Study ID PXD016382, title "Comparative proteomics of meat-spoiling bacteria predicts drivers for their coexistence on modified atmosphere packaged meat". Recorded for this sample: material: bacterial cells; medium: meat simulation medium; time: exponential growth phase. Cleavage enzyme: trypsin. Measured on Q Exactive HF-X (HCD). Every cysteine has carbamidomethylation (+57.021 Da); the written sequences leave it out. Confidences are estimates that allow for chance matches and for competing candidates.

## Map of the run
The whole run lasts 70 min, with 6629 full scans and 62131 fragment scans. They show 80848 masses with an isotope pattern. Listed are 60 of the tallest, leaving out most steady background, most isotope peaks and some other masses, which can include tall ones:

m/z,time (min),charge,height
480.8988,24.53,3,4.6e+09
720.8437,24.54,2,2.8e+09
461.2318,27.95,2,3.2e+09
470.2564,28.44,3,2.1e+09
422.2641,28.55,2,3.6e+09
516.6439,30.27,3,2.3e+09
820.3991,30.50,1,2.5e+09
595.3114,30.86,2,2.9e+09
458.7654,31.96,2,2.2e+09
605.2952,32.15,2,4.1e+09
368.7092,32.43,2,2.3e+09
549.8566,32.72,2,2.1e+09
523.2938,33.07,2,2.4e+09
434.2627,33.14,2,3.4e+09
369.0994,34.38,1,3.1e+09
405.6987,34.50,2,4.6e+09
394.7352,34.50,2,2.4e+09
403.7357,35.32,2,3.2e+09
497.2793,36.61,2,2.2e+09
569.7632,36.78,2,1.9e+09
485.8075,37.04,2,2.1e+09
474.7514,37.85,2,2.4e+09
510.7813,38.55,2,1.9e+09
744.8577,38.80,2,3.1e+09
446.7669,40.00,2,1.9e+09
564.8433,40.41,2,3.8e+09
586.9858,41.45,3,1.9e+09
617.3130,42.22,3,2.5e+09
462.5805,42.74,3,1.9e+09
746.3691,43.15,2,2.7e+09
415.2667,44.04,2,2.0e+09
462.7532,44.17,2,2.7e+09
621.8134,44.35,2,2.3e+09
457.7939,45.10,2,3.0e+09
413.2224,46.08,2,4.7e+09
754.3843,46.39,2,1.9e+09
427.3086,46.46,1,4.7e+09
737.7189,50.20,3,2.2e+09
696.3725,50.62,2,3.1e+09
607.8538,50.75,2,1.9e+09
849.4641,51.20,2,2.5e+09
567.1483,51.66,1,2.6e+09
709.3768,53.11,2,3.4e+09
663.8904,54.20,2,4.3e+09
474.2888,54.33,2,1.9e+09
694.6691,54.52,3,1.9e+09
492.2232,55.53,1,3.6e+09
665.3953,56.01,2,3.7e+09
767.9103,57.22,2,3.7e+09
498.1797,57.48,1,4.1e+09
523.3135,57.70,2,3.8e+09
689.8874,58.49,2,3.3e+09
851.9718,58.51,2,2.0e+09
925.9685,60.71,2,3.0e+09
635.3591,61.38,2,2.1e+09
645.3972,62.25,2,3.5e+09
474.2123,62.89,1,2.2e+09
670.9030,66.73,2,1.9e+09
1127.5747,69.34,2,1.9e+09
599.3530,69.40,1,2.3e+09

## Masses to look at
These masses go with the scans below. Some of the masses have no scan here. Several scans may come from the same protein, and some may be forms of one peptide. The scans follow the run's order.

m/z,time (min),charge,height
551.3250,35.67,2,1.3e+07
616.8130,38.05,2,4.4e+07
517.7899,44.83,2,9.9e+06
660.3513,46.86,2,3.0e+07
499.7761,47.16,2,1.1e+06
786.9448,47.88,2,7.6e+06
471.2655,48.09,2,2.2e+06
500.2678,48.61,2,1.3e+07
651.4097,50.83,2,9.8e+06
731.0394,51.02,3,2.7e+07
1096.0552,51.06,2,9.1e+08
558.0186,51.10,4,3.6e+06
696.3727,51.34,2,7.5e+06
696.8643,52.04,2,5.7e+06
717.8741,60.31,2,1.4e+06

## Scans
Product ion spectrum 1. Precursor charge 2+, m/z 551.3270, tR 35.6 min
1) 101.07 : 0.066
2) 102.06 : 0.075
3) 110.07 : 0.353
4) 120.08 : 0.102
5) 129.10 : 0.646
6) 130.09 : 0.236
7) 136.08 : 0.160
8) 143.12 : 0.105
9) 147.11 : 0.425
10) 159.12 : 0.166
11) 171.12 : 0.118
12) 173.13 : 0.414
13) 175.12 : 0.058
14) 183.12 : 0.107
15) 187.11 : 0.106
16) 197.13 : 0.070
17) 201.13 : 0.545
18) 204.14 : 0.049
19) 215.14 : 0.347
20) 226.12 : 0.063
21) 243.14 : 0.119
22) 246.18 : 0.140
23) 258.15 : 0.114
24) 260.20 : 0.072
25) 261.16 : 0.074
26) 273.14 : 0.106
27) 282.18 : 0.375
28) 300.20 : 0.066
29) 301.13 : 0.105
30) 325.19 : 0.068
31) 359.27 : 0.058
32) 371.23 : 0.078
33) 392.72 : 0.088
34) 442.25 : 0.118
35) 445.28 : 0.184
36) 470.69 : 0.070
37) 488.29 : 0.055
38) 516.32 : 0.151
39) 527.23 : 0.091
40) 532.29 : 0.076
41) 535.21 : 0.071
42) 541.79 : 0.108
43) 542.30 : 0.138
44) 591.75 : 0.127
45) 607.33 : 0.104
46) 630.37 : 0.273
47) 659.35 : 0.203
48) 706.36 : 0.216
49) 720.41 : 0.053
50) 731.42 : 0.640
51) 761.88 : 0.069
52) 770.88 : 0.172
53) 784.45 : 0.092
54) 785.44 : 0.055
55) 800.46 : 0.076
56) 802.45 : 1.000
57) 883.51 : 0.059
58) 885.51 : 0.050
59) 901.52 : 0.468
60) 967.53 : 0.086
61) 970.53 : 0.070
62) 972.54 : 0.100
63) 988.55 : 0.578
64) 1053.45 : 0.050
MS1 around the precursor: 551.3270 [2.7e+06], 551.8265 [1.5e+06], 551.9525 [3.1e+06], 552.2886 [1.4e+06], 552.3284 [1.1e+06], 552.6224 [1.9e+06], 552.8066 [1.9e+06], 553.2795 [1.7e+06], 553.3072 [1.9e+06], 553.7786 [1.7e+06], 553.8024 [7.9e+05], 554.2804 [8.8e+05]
Sequence: ISVATNAGQIK 99%
From: Enolase (eno, A0AAW9JYH5)
Assignments:
802.45 y(8)
129.10 y(1)-H2O
731.42 y(7)
988.55 y(10)
201.13 b(2)
901.52 y(9)
147.11 y(1)
173.13 a(2)
282.18 b(3)-H2O
630.37 y(6)
130.09 y(1)-NH3
445.28 y(4)
159.12 internal SV-CO
516.32 y(5)
171.12 internal VA
258.15 internal SVA
183.12 b(2)-H2O
187.11 internal SV
143.12 internal VA-CO
784.45 y(8)-H2O
392.72 y(8)-H2O 2+
371.23 b(4)
260.20 y(2)
300.20 b(3)
101.07 imm(Q)
883.51 y(9)-H2O

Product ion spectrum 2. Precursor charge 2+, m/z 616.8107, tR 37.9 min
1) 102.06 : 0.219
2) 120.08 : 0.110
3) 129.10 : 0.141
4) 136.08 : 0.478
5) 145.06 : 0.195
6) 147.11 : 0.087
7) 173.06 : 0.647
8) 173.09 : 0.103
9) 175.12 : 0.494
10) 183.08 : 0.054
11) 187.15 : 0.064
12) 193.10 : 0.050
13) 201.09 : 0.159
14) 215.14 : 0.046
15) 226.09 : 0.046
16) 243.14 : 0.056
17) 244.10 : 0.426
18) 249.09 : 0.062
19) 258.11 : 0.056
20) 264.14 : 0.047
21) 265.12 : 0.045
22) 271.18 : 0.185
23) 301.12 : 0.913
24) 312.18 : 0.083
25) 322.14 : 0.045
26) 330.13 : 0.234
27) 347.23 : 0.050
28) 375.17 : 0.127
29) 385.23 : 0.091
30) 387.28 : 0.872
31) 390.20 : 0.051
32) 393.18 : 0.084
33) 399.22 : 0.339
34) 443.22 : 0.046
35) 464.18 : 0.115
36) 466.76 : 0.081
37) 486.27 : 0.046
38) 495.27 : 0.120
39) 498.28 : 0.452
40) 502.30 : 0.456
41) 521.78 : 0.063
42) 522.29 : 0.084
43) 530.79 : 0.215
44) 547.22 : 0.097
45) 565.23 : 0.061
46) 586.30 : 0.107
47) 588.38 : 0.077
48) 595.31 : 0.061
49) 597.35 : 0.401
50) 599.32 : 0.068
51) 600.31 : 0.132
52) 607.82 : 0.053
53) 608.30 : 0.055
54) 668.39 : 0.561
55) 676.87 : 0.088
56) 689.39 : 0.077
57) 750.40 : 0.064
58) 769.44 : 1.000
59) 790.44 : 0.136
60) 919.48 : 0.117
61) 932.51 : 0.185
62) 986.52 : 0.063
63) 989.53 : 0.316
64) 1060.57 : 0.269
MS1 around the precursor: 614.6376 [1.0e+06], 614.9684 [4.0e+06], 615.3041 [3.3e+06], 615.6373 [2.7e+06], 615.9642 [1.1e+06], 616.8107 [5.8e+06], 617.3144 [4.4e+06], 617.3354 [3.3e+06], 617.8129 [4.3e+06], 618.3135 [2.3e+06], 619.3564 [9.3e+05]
Sequence: [Carbamyl]-EAGYTAVVSHR 90%
From: Enolase (eno, A0AAW9JYH5)
Assignments:
769.44 y(7)
301.12 b(3)
173.06 b(1)
668.39 y(6)
175.12 y(1)
136.08 imm(Y)
498.28 y(4)
244.10 b(2)
597.35 y(5)
399.22 y(3)
989.53 y(9)
1060.57 y(10)
102.06 imm(E)
530.79 y(10) 2+
145.06 a(1)
932.51 y(8)
495.27 y(9) 2+
464.18 b(4)
173.09 internal TA
547.22 b(5)-H2O
385.23 y(7) 2+
393.18 internal AGYT
312.18 y(2)
466.76 y(8) 2+
521.78 y(10)-H2O 2+
565.23 b(5)
608.30 precursor-NH3 2+
226.09 b(2)-H2O
486.27 y(9)-H2O 2+
322.14 internal GYT
265.12 internal YT

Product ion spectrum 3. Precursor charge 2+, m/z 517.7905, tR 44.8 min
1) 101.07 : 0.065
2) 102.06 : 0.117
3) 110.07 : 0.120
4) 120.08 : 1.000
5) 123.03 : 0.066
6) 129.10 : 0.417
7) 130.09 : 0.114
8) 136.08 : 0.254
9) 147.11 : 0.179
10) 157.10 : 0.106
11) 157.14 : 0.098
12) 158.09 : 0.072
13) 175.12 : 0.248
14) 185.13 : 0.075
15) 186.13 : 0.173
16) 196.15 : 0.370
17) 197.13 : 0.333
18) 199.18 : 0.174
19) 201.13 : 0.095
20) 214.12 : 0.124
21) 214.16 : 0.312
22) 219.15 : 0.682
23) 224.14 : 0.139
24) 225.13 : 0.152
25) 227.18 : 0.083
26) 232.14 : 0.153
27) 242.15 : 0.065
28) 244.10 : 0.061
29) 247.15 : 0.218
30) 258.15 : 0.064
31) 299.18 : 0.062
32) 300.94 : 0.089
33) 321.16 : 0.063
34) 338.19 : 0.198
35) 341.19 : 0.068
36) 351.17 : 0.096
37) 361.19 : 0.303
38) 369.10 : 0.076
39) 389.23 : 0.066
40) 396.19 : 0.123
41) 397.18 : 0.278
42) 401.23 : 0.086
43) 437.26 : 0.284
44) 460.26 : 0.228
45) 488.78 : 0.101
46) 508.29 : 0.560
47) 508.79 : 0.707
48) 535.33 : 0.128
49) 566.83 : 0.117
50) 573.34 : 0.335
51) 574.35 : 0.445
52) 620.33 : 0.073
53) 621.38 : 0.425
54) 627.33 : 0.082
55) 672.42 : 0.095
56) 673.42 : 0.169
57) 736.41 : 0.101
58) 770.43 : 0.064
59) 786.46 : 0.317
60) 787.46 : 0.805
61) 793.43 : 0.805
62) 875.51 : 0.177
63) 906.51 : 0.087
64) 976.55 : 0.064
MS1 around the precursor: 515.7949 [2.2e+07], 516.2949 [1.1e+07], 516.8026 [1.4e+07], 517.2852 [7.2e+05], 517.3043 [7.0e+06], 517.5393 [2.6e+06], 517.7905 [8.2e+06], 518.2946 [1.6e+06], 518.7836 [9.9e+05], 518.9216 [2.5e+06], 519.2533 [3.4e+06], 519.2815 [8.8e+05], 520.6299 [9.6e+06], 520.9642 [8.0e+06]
Sequence: QLGDLAVYR 99%
From: Enolase (eno, A0AAW9JYH5)
Assignments:
793.43 y(7)
508.79 precursor-H2O 2+
508.29 y(4)
621.38 y(5)
214.16 a(2)
437.26 y(3)
397.18 b(4)-NH3
136.08 imm(Y)
175.12 y(1)
338.19 y(2)
225.13 b(2)-NH3
224.14 b(2)-H2O
396.19 b(4)-H2O
736.41 y(6)
906.51 y(8)
158.09 y(1)-NH3
242.15 b(2)
101.07 a(1)
321.16 y(2)-NH3
299.18 b(3)

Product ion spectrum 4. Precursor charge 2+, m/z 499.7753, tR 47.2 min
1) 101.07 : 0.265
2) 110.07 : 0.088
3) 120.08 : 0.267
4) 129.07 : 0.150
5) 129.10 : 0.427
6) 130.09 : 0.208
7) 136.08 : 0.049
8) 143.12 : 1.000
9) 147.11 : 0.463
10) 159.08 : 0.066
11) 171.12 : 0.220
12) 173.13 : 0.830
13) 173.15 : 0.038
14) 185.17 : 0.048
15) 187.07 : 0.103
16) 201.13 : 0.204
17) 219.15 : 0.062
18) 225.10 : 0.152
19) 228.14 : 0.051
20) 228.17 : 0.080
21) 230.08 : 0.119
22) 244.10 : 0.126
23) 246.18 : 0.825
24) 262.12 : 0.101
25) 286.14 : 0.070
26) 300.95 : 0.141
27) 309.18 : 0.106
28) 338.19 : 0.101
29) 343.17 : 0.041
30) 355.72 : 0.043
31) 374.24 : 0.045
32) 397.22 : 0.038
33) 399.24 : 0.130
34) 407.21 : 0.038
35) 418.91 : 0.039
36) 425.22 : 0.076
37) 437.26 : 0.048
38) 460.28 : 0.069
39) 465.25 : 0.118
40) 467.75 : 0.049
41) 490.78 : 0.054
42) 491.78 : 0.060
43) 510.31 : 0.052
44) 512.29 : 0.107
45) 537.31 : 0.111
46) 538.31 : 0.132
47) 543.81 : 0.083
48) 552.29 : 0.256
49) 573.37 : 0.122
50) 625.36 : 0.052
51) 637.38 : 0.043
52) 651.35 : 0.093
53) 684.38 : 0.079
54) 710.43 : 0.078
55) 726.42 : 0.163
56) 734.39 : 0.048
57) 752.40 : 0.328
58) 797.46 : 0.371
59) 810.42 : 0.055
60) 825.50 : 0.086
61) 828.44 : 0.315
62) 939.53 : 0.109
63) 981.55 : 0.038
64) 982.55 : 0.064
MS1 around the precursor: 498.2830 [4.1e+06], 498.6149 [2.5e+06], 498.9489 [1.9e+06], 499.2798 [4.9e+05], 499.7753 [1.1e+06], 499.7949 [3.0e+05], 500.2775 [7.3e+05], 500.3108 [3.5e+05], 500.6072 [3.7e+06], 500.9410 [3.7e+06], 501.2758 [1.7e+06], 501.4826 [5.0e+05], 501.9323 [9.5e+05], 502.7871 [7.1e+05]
Sequence: GLGSFYNLK 99%
From: Enolase (eno, A0AAW9JYH5)
Assignments:
143.12 a(2)
147.11 y(1)
129.10 y(1)-H2O
828.44 y(7)
120.08 imm(F)
171.12 b(2)
130.09 y(1)-NH3
537.31 y(4)
684.38 y(5)
810.42 y(7)-H2O
228.14 b(3)
136.08 imm(Y)
374.24 y(3)
Probably co-isolated: GADAVFNVTIHEVK, charge 3, m/z 500.61; its peaks: b(2) 129.07, b(3) 244.10, y(2) 246.18, y(4) 512.29, y(6) 726.42, y(7) 825.50

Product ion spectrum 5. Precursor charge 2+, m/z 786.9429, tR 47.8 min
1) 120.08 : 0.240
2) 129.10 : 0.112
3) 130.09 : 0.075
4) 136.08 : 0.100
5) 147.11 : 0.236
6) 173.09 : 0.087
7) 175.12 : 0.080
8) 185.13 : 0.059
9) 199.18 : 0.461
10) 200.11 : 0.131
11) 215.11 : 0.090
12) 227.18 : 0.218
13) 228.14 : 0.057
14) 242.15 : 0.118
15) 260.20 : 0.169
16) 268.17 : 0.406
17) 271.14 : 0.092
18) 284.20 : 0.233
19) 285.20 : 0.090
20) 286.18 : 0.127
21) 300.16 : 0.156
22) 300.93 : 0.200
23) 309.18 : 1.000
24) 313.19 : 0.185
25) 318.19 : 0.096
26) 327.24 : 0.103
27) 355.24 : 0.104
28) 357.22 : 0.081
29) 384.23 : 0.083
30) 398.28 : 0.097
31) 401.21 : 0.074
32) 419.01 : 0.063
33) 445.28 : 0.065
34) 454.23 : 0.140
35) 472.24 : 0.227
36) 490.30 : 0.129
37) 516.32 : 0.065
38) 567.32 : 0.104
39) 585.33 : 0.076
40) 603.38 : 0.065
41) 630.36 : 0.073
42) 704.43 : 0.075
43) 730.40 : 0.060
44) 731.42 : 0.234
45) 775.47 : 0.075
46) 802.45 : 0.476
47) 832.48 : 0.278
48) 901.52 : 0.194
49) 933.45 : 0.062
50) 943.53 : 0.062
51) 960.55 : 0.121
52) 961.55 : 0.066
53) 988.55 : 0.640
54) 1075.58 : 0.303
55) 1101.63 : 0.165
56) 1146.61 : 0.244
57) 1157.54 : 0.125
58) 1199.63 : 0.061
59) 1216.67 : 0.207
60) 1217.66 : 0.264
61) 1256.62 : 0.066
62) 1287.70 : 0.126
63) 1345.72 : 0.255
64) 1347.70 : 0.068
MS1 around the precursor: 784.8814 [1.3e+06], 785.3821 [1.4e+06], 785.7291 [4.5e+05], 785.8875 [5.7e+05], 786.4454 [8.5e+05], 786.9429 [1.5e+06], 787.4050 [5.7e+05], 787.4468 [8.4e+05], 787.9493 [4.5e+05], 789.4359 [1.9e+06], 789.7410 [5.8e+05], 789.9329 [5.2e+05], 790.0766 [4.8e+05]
Against scan 1, the neutral mass is about 471.23 Da heavier. Shared peaks include scan 1's y(2), y(4), y(5), y(6), y(7), y(8), y(9) and y(10).
Sequence: ATIADISVATNAGQIK 99%
From: Enolase (eno, A0AAW9JYH5)
Assignments:
988.55 y(10)
802.45 y(8)
268.17 b(3)-H2O
147.11 y(1)
731.42 y(7)
472.24 b(5)
1216.67 y(12)
901.52 y(9)
260.20 y(2)
1101.63 y(11)
300.16 internal IAD
454.23 b(5)-H2O
286.18 b(3)
1287.70 y(13)
129.10 y(1)-H2O
567.32 b(6)-H2O
173.09 b(2)
357.22 b(4)
585.33 b(6)
130.09 y(1)-NH3
401.21 internal TIAD
630.36 y(6)
445.28 y(4)
516.32 y(5)
943.53 b(10)
1199.63 y(12)-NH3

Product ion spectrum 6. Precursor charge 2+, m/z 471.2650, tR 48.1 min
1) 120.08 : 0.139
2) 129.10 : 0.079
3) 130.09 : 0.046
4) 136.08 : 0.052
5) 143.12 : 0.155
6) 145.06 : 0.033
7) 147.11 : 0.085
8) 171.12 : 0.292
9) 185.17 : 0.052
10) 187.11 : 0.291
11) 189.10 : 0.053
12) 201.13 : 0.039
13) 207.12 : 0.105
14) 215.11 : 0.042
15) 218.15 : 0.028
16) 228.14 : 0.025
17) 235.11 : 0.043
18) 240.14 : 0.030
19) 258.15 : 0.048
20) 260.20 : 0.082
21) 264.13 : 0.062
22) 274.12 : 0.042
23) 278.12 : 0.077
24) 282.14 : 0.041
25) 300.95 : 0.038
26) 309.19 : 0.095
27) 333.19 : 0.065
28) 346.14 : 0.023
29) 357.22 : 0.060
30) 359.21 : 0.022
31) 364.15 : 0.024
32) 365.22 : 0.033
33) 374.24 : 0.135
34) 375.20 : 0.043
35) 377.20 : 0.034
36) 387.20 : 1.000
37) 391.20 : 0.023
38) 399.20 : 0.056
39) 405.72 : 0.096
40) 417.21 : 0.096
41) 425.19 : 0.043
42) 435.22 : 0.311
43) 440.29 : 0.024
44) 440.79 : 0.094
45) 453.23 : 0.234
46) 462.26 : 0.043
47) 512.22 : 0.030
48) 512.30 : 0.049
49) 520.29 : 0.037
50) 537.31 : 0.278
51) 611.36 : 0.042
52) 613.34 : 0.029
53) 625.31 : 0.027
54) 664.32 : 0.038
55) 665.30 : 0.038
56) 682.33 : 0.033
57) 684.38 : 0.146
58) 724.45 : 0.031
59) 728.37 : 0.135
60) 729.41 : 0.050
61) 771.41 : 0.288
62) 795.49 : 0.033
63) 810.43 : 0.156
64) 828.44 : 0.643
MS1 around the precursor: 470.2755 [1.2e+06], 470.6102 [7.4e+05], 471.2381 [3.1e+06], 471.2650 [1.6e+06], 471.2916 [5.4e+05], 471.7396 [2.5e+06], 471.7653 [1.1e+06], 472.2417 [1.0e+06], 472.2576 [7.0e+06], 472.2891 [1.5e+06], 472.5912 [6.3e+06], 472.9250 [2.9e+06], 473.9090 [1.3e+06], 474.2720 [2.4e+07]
Compared with scan 4, this peptide measures about 57.02 Da lighter. Shared peaks include that scan's y(1), y(3), y(4), y(5) and y(7). Shifted by that mass: scan 4's b(3) to 171.12 (b(2) here).
Sequence: LGSFYNLK 99%
From: Enolase (eno, A0AAW9JYH5)
Assignments:
828.44 y(7)
171.12 b(2)
771.41 y(6)
537.31 y(4)
810.43 y(7)-H2O
143.12 a(2)
684.38 y(5)
120.08 imm(F)
374.24 y(3)
207.12 internal SF-CO
405.72 y(7)-H2O 2+
147.11 y(1)
260.20 y(2)
129.10 y(1)-H2O
278.12 internal YN
357.22 y(3)-NH3
136.08 imm(Y)
258.15 b(3)
130.09 y(1)-NH3
235.11 internal SF
425.19 internal FYN
462.26 precursor-H2O 2+
664.32 b(6)-H2O
665.30 b(6)-NH3
520.29 y(4)-NH3
377.20 y(6)-H2O 2+
682.33 b(6)
145.06 internal GS
512.22 internal SFYN
240.14 b(3)-H2O
228.14 internal NL
391.20 internal YNL

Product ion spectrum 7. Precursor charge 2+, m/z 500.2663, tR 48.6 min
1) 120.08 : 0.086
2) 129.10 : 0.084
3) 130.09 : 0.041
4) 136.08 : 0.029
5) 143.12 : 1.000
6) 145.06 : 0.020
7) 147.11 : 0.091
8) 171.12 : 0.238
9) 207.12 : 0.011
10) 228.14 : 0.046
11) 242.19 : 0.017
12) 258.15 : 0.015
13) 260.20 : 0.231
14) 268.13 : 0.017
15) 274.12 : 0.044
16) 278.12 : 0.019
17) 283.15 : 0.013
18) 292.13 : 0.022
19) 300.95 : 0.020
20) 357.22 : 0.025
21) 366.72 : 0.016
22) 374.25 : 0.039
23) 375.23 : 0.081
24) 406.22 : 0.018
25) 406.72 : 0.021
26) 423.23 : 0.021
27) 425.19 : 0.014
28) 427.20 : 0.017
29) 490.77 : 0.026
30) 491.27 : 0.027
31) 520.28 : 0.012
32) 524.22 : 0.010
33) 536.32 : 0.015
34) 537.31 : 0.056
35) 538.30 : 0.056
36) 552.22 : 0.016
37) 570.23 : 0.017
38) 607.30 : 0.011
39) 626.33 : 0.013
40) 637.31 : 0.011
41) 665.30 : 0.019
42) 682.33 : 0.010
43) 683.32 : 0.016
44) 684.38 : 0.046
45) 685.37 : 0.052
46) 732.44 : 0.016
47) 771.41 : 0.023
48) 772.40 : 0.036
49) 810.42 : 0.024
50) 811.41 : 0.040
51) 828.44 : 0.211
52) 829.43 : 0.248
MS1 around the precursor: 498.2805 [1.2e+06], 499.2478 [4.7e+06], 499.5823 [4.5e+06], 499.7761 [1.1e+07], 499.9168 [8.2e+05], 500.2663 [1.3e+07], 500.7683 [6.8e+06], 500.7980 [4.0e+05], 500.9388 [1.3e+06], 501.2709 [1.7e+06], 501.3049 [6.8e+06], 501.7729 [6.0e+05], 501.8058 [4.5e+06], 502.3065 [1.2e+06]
Compared with scan 4, the neutral mass is about 0.98 Da heavier. Shared peaks include scan 4's b(2), b(3) and y(1). Shifted by that mass: scan 4's y(3) to 375.23, y(4) to 538.30, y(5) to 685.37, y(7) to 829.43.
Sequence: GLGSFYN[Deamidated]LK 85%; else GLGSFYNLK isolated at M+1 10%
The extra dalton could be deamidation or an isotope peak.
From: Enolase (eno, A0AAW9JYH5)
Assignments for the first candidate:
143.12 a(2)
829.43 y(7)
171.12 b(2)
260.20 y(2)
147.11 y(1)
120.08 imm(F)
129.10 y(1)-H2O
375.23 y(3)
538.30 y(4)
685.37 y(5)
228.14 b(3)
274.12 internal GSF-H2O
130.09 y(1)-NH3
811.41 y(7)-H2O
772.40 y(6)
136.08 imm(Y)
357.22 y(3)-H2O
292.13 internal GSF
145.06 internal GS
242.19 y(2)-H2O
258.15 internal LGS
520.28 y(4)-H2O
607.30 b(6)-H2O

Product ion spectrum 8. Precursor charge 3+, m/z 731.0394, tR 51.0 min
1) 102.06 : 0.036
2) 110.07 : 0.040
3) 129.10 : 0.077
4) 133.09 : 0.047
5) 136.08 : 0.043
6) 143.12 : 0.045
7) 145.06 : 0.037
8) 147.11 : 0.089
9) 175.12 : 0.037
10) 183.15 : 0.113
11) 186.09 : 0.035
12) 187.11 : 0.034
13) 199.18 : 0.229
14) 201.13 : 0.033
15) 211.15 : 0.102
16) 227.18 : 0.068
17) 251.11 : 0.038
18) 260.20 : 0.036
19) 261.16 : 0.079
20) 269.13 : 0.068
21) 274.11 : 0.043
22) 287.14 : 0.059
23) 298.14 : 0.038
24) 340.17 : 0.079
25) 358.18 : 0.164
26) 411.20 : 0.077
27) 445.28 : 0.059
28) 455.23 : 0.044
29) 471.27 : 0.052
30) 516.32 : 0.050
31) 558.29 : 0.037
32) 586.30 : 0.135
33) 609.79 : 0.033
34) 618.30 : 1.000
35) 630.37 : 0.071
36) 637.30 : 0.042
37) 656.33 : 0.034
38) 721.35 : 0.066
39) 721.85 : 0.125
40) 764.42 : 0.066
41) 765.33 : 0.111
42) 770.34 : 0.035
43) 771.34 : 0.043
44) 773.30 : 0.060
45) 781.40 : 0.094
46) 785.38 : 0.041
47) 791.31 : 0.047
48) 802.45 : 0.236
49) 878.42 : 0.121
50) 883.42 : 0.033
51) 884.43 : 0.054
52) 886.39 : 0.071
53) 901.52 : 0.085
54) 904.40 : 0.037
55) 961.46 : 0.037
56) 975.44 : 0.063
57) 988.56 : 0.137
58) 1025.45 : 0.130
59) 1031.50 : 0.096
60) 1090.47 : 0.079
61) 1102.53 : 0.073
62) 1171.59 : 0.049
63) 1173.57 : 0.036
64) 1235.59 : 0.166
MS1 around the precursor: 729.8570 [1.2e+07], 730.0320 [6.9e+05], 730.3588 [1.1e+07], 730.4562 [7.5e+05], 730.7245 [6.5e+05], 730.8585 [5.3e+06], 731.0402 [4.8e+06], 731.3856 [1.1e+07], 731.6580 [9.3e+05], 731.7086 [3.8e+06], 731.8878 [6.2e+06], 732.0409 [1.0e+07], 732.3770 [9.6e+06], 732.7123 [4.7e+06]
Against scan 5, the neutral mass is about 618.23 Da heavier. Shared peaks include that scan's y(1), y(2), y(4), y(5), y(6), y(8), y(9) and y(10). Shifted by that mass: that scan's b(2) to 791.31 (b(8) here), b(3) to 904.40 (b(9) here), b(4) to 975.44 (b(10) here), b(5) to 1090.47 (b(11) here).
Sequence: SGETEDATIADISVATNAGQIK 99%
From: Enolase (eno, A0AAW9JYH5)
Assignments:
802.45 y(8)
988.56 y(10)
147.11 y(1)
901.52 y(9)
1090.47 b(11)
129.10 y(1)-H2O
630.37 y(6)
886.39 b(9)-H2O
269.13 internal ATN-H2O
975.44 b(10)
773.30 b(8)-H2O
287.14 internal ATN
445.28 y(4)
516.32 y(5)
791.31 b(8)
274.11 b(3)
145.06 b(2)
904.40 b(9)
102.06 imm(E)
260.20 y(2)

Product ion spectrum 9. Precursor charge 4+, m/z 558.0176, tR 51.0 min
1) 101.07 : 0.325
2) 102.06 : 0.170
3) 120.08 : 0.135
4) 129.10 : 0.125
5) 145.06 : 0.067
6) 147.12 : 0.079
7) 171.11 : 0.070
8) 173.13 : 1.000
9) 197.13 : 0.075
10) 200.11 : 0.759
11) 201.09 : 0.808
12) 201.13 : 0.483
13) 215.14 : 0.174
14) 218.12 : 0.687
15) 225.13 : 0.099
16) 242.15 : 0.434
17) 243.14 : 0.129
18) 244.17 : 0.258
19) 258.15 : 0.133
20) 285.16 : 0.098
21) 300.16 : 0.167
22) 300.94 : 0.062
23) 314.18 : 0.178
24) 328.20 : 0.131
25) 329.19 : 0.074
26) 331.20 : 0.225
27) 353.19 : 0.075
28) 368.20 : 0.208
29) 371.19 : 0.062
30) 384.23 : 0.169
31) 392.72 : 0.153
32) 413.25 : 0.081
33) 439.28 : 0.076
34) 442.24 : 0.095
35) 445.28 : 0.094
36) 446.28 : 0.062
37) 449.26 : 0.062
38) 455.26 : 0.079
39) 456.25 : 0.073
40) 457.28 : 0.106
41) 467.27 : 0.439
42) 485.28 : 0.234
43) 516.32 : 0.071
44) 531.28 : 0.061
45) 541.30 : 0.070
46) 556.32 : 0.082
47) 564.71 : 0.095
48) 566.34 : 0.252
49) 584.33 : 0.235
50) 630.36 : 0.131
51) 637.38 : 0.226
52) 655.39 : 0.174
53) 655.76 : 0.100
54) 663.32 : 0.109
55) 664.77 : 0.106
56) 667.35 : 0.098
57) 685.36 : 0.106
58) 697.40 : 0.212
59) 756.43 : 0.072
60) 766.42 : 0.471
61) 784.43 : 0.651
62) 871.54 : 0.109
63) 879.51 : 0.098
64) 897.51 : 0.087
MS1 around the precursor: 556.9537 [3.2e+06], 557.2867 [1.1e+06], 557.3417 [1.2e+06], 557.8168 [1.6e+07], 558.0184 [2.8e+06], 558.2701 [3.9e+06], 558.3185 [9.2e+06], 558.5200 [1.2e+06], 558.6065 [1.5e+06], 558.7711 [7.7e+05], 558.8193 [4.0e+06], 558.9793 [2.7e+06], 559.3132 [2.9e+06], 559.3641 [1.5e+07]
Sequence: SGETEDATIADISVATNAGQIK with a calcium ion in place of two protons (+37.947 Da); the site is not settled 40%; else none of these 60%
From: Enolase (eno, A0AAW9JYH5), if the peptide is right
Assignments:
101.07 imm(Q)
102.06 imm(E)
129.10 y(1)-H2O
445.28 y(4)
147.12 y(1)
516.32 y(5)
145.06 b(2)

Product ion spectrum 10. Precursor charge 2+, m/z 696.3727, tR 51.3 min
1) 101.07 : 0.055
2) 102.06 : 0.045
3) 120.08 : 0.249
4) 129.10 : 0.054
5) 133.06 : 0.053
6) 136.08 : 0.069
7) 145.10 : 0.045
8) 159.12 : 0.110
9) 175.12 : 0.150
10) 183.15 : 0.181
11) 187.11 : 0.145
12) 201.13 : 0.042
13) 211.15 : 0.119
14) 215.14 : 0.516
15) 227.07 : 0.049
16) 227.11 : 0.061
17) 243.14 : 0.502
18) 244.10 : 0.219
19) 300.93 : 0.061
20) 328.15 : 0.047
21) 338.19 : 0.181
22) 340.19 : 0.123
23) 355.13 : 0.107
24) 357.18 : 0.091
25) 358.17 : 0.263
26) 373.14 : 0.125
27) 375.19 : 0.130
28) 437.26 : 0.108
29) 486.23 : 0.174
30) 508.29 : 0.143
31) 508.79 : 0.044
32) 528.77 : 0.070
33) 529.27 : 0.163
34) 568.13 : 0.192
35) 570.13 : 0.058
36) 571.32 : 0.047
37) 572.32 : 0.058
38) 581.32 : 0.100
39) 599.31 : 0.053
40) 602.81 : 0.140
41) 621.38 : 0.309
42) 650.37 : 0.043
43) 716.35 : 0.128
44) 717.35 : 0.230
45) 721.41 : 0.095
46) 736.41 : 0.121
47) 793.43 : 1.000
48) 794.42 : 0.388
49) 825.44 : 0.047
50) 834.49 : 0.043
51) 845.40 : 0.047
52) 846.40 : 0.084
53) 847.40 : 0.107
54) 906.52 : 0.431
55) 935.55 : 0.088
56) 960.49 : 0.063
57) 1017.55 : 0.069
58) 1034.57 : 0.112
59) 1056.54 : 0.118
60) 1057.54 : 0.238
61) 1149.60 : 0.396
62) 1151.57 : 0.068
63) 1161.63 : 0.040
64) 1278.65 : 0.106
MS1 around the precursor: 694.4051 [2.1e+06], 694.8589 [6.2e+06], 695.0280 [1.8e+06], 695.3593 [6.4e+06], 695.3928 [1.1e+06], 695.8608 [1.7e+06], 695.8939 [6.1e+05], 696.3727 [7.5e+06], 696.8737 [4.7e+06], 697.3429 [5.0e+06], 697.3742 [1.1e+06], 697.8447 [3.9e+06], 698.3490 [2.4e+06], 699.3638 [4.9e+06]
Against scan 3, this peptide measures about 357.16 Da heavier. The peaks in common include that scan's y(1), y(2), y(3), y(4), y(5), y(6), y(7) and y(8). Moved by the same mass: scan 3's b(2) to 599.31 (b(5) here).
Sequence: IEDQLGDLAVYR 99%
From: Enolase (eno, A0AAW9JYH5)
Assignments:
793.43 y(7)
215.14 a(2)
243.14 b(2)
906.52 y(8)
1149.60 y(10)
621.38 y(5)
358.17 b(3)
244.10 internal DQ
338.19 y(2)
486.23 b(4)
175.12 y(1)
508.29 y(4)
373.14 internal EDQ
736.41 y(6)
1034.57 y(9)
437.26 y(3)
355.13 internal EDQ-H2O
1278.65 y(11)
357.18 internal DQL
1017.55 y(9)-NH3
136.08 imm(Y)
101.07 imm(Q)
599.31 b(5)
571.32 a(5)
102.06 imm(E)
508.79 y(9)-H2O 2+

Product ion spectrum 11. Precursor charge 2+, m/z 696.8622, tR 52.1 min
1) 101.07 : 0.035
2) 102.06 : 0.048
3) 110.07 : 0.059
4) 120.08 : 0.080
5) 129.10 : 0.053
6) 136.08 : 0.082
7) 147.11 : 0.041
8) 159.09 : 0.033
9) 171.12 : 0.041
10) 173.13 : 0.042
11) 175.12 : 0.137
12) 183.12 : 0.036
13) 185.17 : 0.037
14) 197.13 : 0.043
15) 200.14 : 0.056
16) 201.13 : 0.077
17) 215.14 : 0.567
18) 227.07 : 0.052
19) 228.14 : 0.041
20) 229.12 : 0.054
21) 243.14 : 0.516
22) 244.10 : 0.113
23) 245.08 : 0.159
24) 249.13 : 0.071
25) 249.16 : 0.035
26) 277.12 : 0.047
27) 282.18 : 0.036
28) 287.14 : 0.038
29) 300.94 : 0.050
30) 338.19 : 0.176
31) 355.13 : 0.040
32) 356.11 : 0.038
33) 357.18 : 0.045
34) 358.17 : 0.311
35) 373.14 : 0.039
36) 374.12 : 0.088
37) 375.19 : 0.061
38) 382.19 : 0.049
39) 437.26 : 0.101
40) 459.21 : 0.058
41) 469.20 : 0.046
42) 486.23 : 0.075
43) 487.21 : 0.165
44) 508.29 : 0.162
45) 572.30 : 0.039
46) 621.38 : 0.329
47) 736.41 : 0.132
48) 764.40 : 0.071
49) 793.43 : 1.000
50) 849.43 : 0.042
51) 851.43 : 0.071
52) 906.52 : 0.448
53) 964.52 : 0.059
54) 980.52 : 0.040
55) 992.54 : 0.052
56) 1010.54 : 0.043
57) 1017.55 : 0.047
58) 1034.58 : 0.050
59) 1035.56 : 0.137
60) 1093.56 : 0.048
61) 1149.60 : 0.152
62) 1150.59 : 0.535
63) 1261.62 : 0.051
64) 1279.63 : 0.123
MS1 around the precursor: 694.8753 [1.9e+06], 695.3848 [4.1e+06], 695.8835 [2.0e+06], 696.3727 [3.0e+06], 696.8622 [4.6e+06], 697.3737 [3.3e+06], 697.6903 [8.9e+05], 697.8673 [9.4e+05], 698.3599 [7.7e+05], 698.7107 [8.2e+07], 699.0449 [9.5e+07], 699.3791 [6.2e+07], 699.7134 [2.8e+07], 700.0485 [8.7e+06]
Compared with scan 10, this peptide measures about 0.98 Da heavier. Recurring here: scan 10's y(1), y(2), y(3), y(4), y(5), y(6), y(7) and y(8). Shifted by that mass: scan 10's b(4) to 487.21, y(9) to 1035.56, y(10) to 1150.59, y(11) to 1279.63.
Sequence: IEDQ[Deamidated]LGDLAVYR 99%
From: Enolase (eno, A0AAW9JYH5)
Assignments:
793.43 y(7)
215.14 a(2)
1150.59 y(10)
243.14 b(2)
906.52 y(8)
621.38 y(5)
358.17 b(3)
338.19 y(2)
487.21 b(4)
508.29 y(4)
245.08 internal ED
1035.56 y(9)
175.12 y(1)
736.41 y(6)
1279.63 y(11)
437.26 y(3)
374.12 internal EDQ[Deamidated]
136.08 imm(Y)
201.13 internal DL-CO
459.21 a(4)
229.12 internal DL
227.07 internal ED-H2O
1261.62 y(11)-H2O
102.06 imm(E)
1017.55 y(9)-H2O
469.20 b(4)-H2O
357.18 internal GDLA
171.12 internal LG
356.11 internal EDQ[Deamidated]-H2O

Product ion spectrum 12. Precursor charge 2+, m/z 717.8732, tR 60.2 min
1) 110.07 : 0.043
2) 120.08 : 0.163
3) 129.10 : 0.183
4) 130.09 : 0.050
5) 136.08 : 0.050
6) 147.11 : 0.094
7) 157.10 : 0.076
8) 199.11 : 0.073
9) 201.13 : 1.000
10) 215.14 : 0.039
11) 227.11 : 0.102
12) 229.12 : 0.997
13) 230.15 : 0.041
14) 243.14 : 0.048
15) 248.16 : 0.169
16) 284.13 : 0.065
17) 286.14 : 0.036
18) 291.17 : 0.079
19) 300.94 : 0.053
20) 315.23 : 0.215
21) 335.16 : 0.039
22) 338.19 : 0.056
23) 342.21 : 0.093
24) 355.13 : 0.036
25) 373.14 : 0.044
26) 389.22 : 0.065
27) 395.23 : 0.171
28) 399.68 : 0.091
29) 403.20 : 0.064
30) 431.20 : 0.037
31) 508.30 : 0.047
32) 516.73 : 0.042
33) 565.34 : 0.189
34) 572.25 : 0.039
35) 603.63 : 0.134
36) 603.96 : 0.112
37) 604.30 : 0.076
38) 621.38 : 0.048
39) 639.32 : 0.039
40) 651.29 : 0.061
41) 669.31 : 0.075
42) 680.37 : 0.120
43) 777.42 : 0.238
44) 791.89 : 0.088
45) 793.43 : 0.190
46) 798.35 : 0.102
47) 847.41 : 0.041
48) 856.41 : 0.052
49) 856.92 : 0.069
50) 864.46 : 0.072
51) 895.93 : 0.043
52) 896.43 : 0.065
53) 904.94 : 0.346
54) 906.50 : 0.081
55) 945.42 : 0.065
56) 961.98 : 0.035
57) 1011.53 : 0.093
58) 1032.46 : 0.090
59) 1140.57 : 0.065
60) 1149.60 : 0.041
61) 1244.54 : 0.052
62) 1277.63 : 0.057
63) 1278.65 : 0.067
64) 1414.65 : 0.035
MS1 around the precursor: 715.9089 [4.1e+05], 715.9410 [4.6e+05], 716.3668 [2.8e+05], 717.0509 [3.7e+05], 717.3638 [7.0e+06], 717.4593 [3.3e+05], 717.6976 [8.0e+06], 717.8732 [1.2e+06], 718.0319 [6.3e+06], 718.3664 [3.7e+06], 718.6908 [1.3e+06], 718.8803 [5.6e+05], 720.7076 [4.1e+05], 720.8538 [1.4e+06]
Sequence: [Carbamyl]-IEDQLGDLAVYR 40%; else none of these 60%
From: Enolase (eno, A0AAW9JYH5), if the peptide is right
Assignments:
793.43 y(7)
129.10 a(1)
157.10 b(1)
1278.65 y(11)
338.19 y(2)
136.08 imm(Y)
621.38 y(5)
508.30 y(4)
1149.60 y(10)
286.14 b(2)

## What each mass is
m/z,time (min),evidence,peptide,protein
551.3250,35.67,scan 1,ISVATNAGQIK,eno
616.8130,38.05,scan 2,[Carbamyl]-EAGYTAVVSHR,eno
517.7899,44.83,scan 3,QLGDLAVYR,eno
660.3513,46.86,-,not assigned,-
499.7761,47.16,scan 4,GLGSFYNLK,eno
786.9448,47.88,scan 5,ATIADISVATNAGQIK,eno
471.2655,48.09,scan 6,LGSFYNLK,eno
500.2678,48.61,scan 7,GLGSFYN[Deamidated]LK,eno
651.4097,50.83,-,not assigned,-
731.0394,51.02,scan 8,SGETEDATIADISVATNAGQIK,eno
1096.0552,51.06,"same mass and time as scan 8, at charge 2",SGETEDATIADISVATNAGQIK,eno
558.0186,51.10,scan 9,SGETEDATIADISVATNAGQIK with a calcium ion in place of two protons (+37.947 Da) (unlocalised) (only a guess),"eno, if the peptide is right"
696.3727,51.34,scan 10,IEDQLGDLAVYR,eno
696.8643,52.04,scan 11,IEDQ[Deamidated]LGDLAVYR,eno
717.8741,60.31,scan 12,[Carbamyl]-IEDQLGDLAVYR (only a guess),"eno, if the peptide is right"

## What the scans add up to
- Scans 1, 2, 3, 4, 5, 6, 7, 8, 10 and 11: 8 peptides of Enolase (eno, A0AAW9JYH5). These scans cover residues 361-393 and 412-432 of its 434 residues. Scans 9 and 12 may belong here too.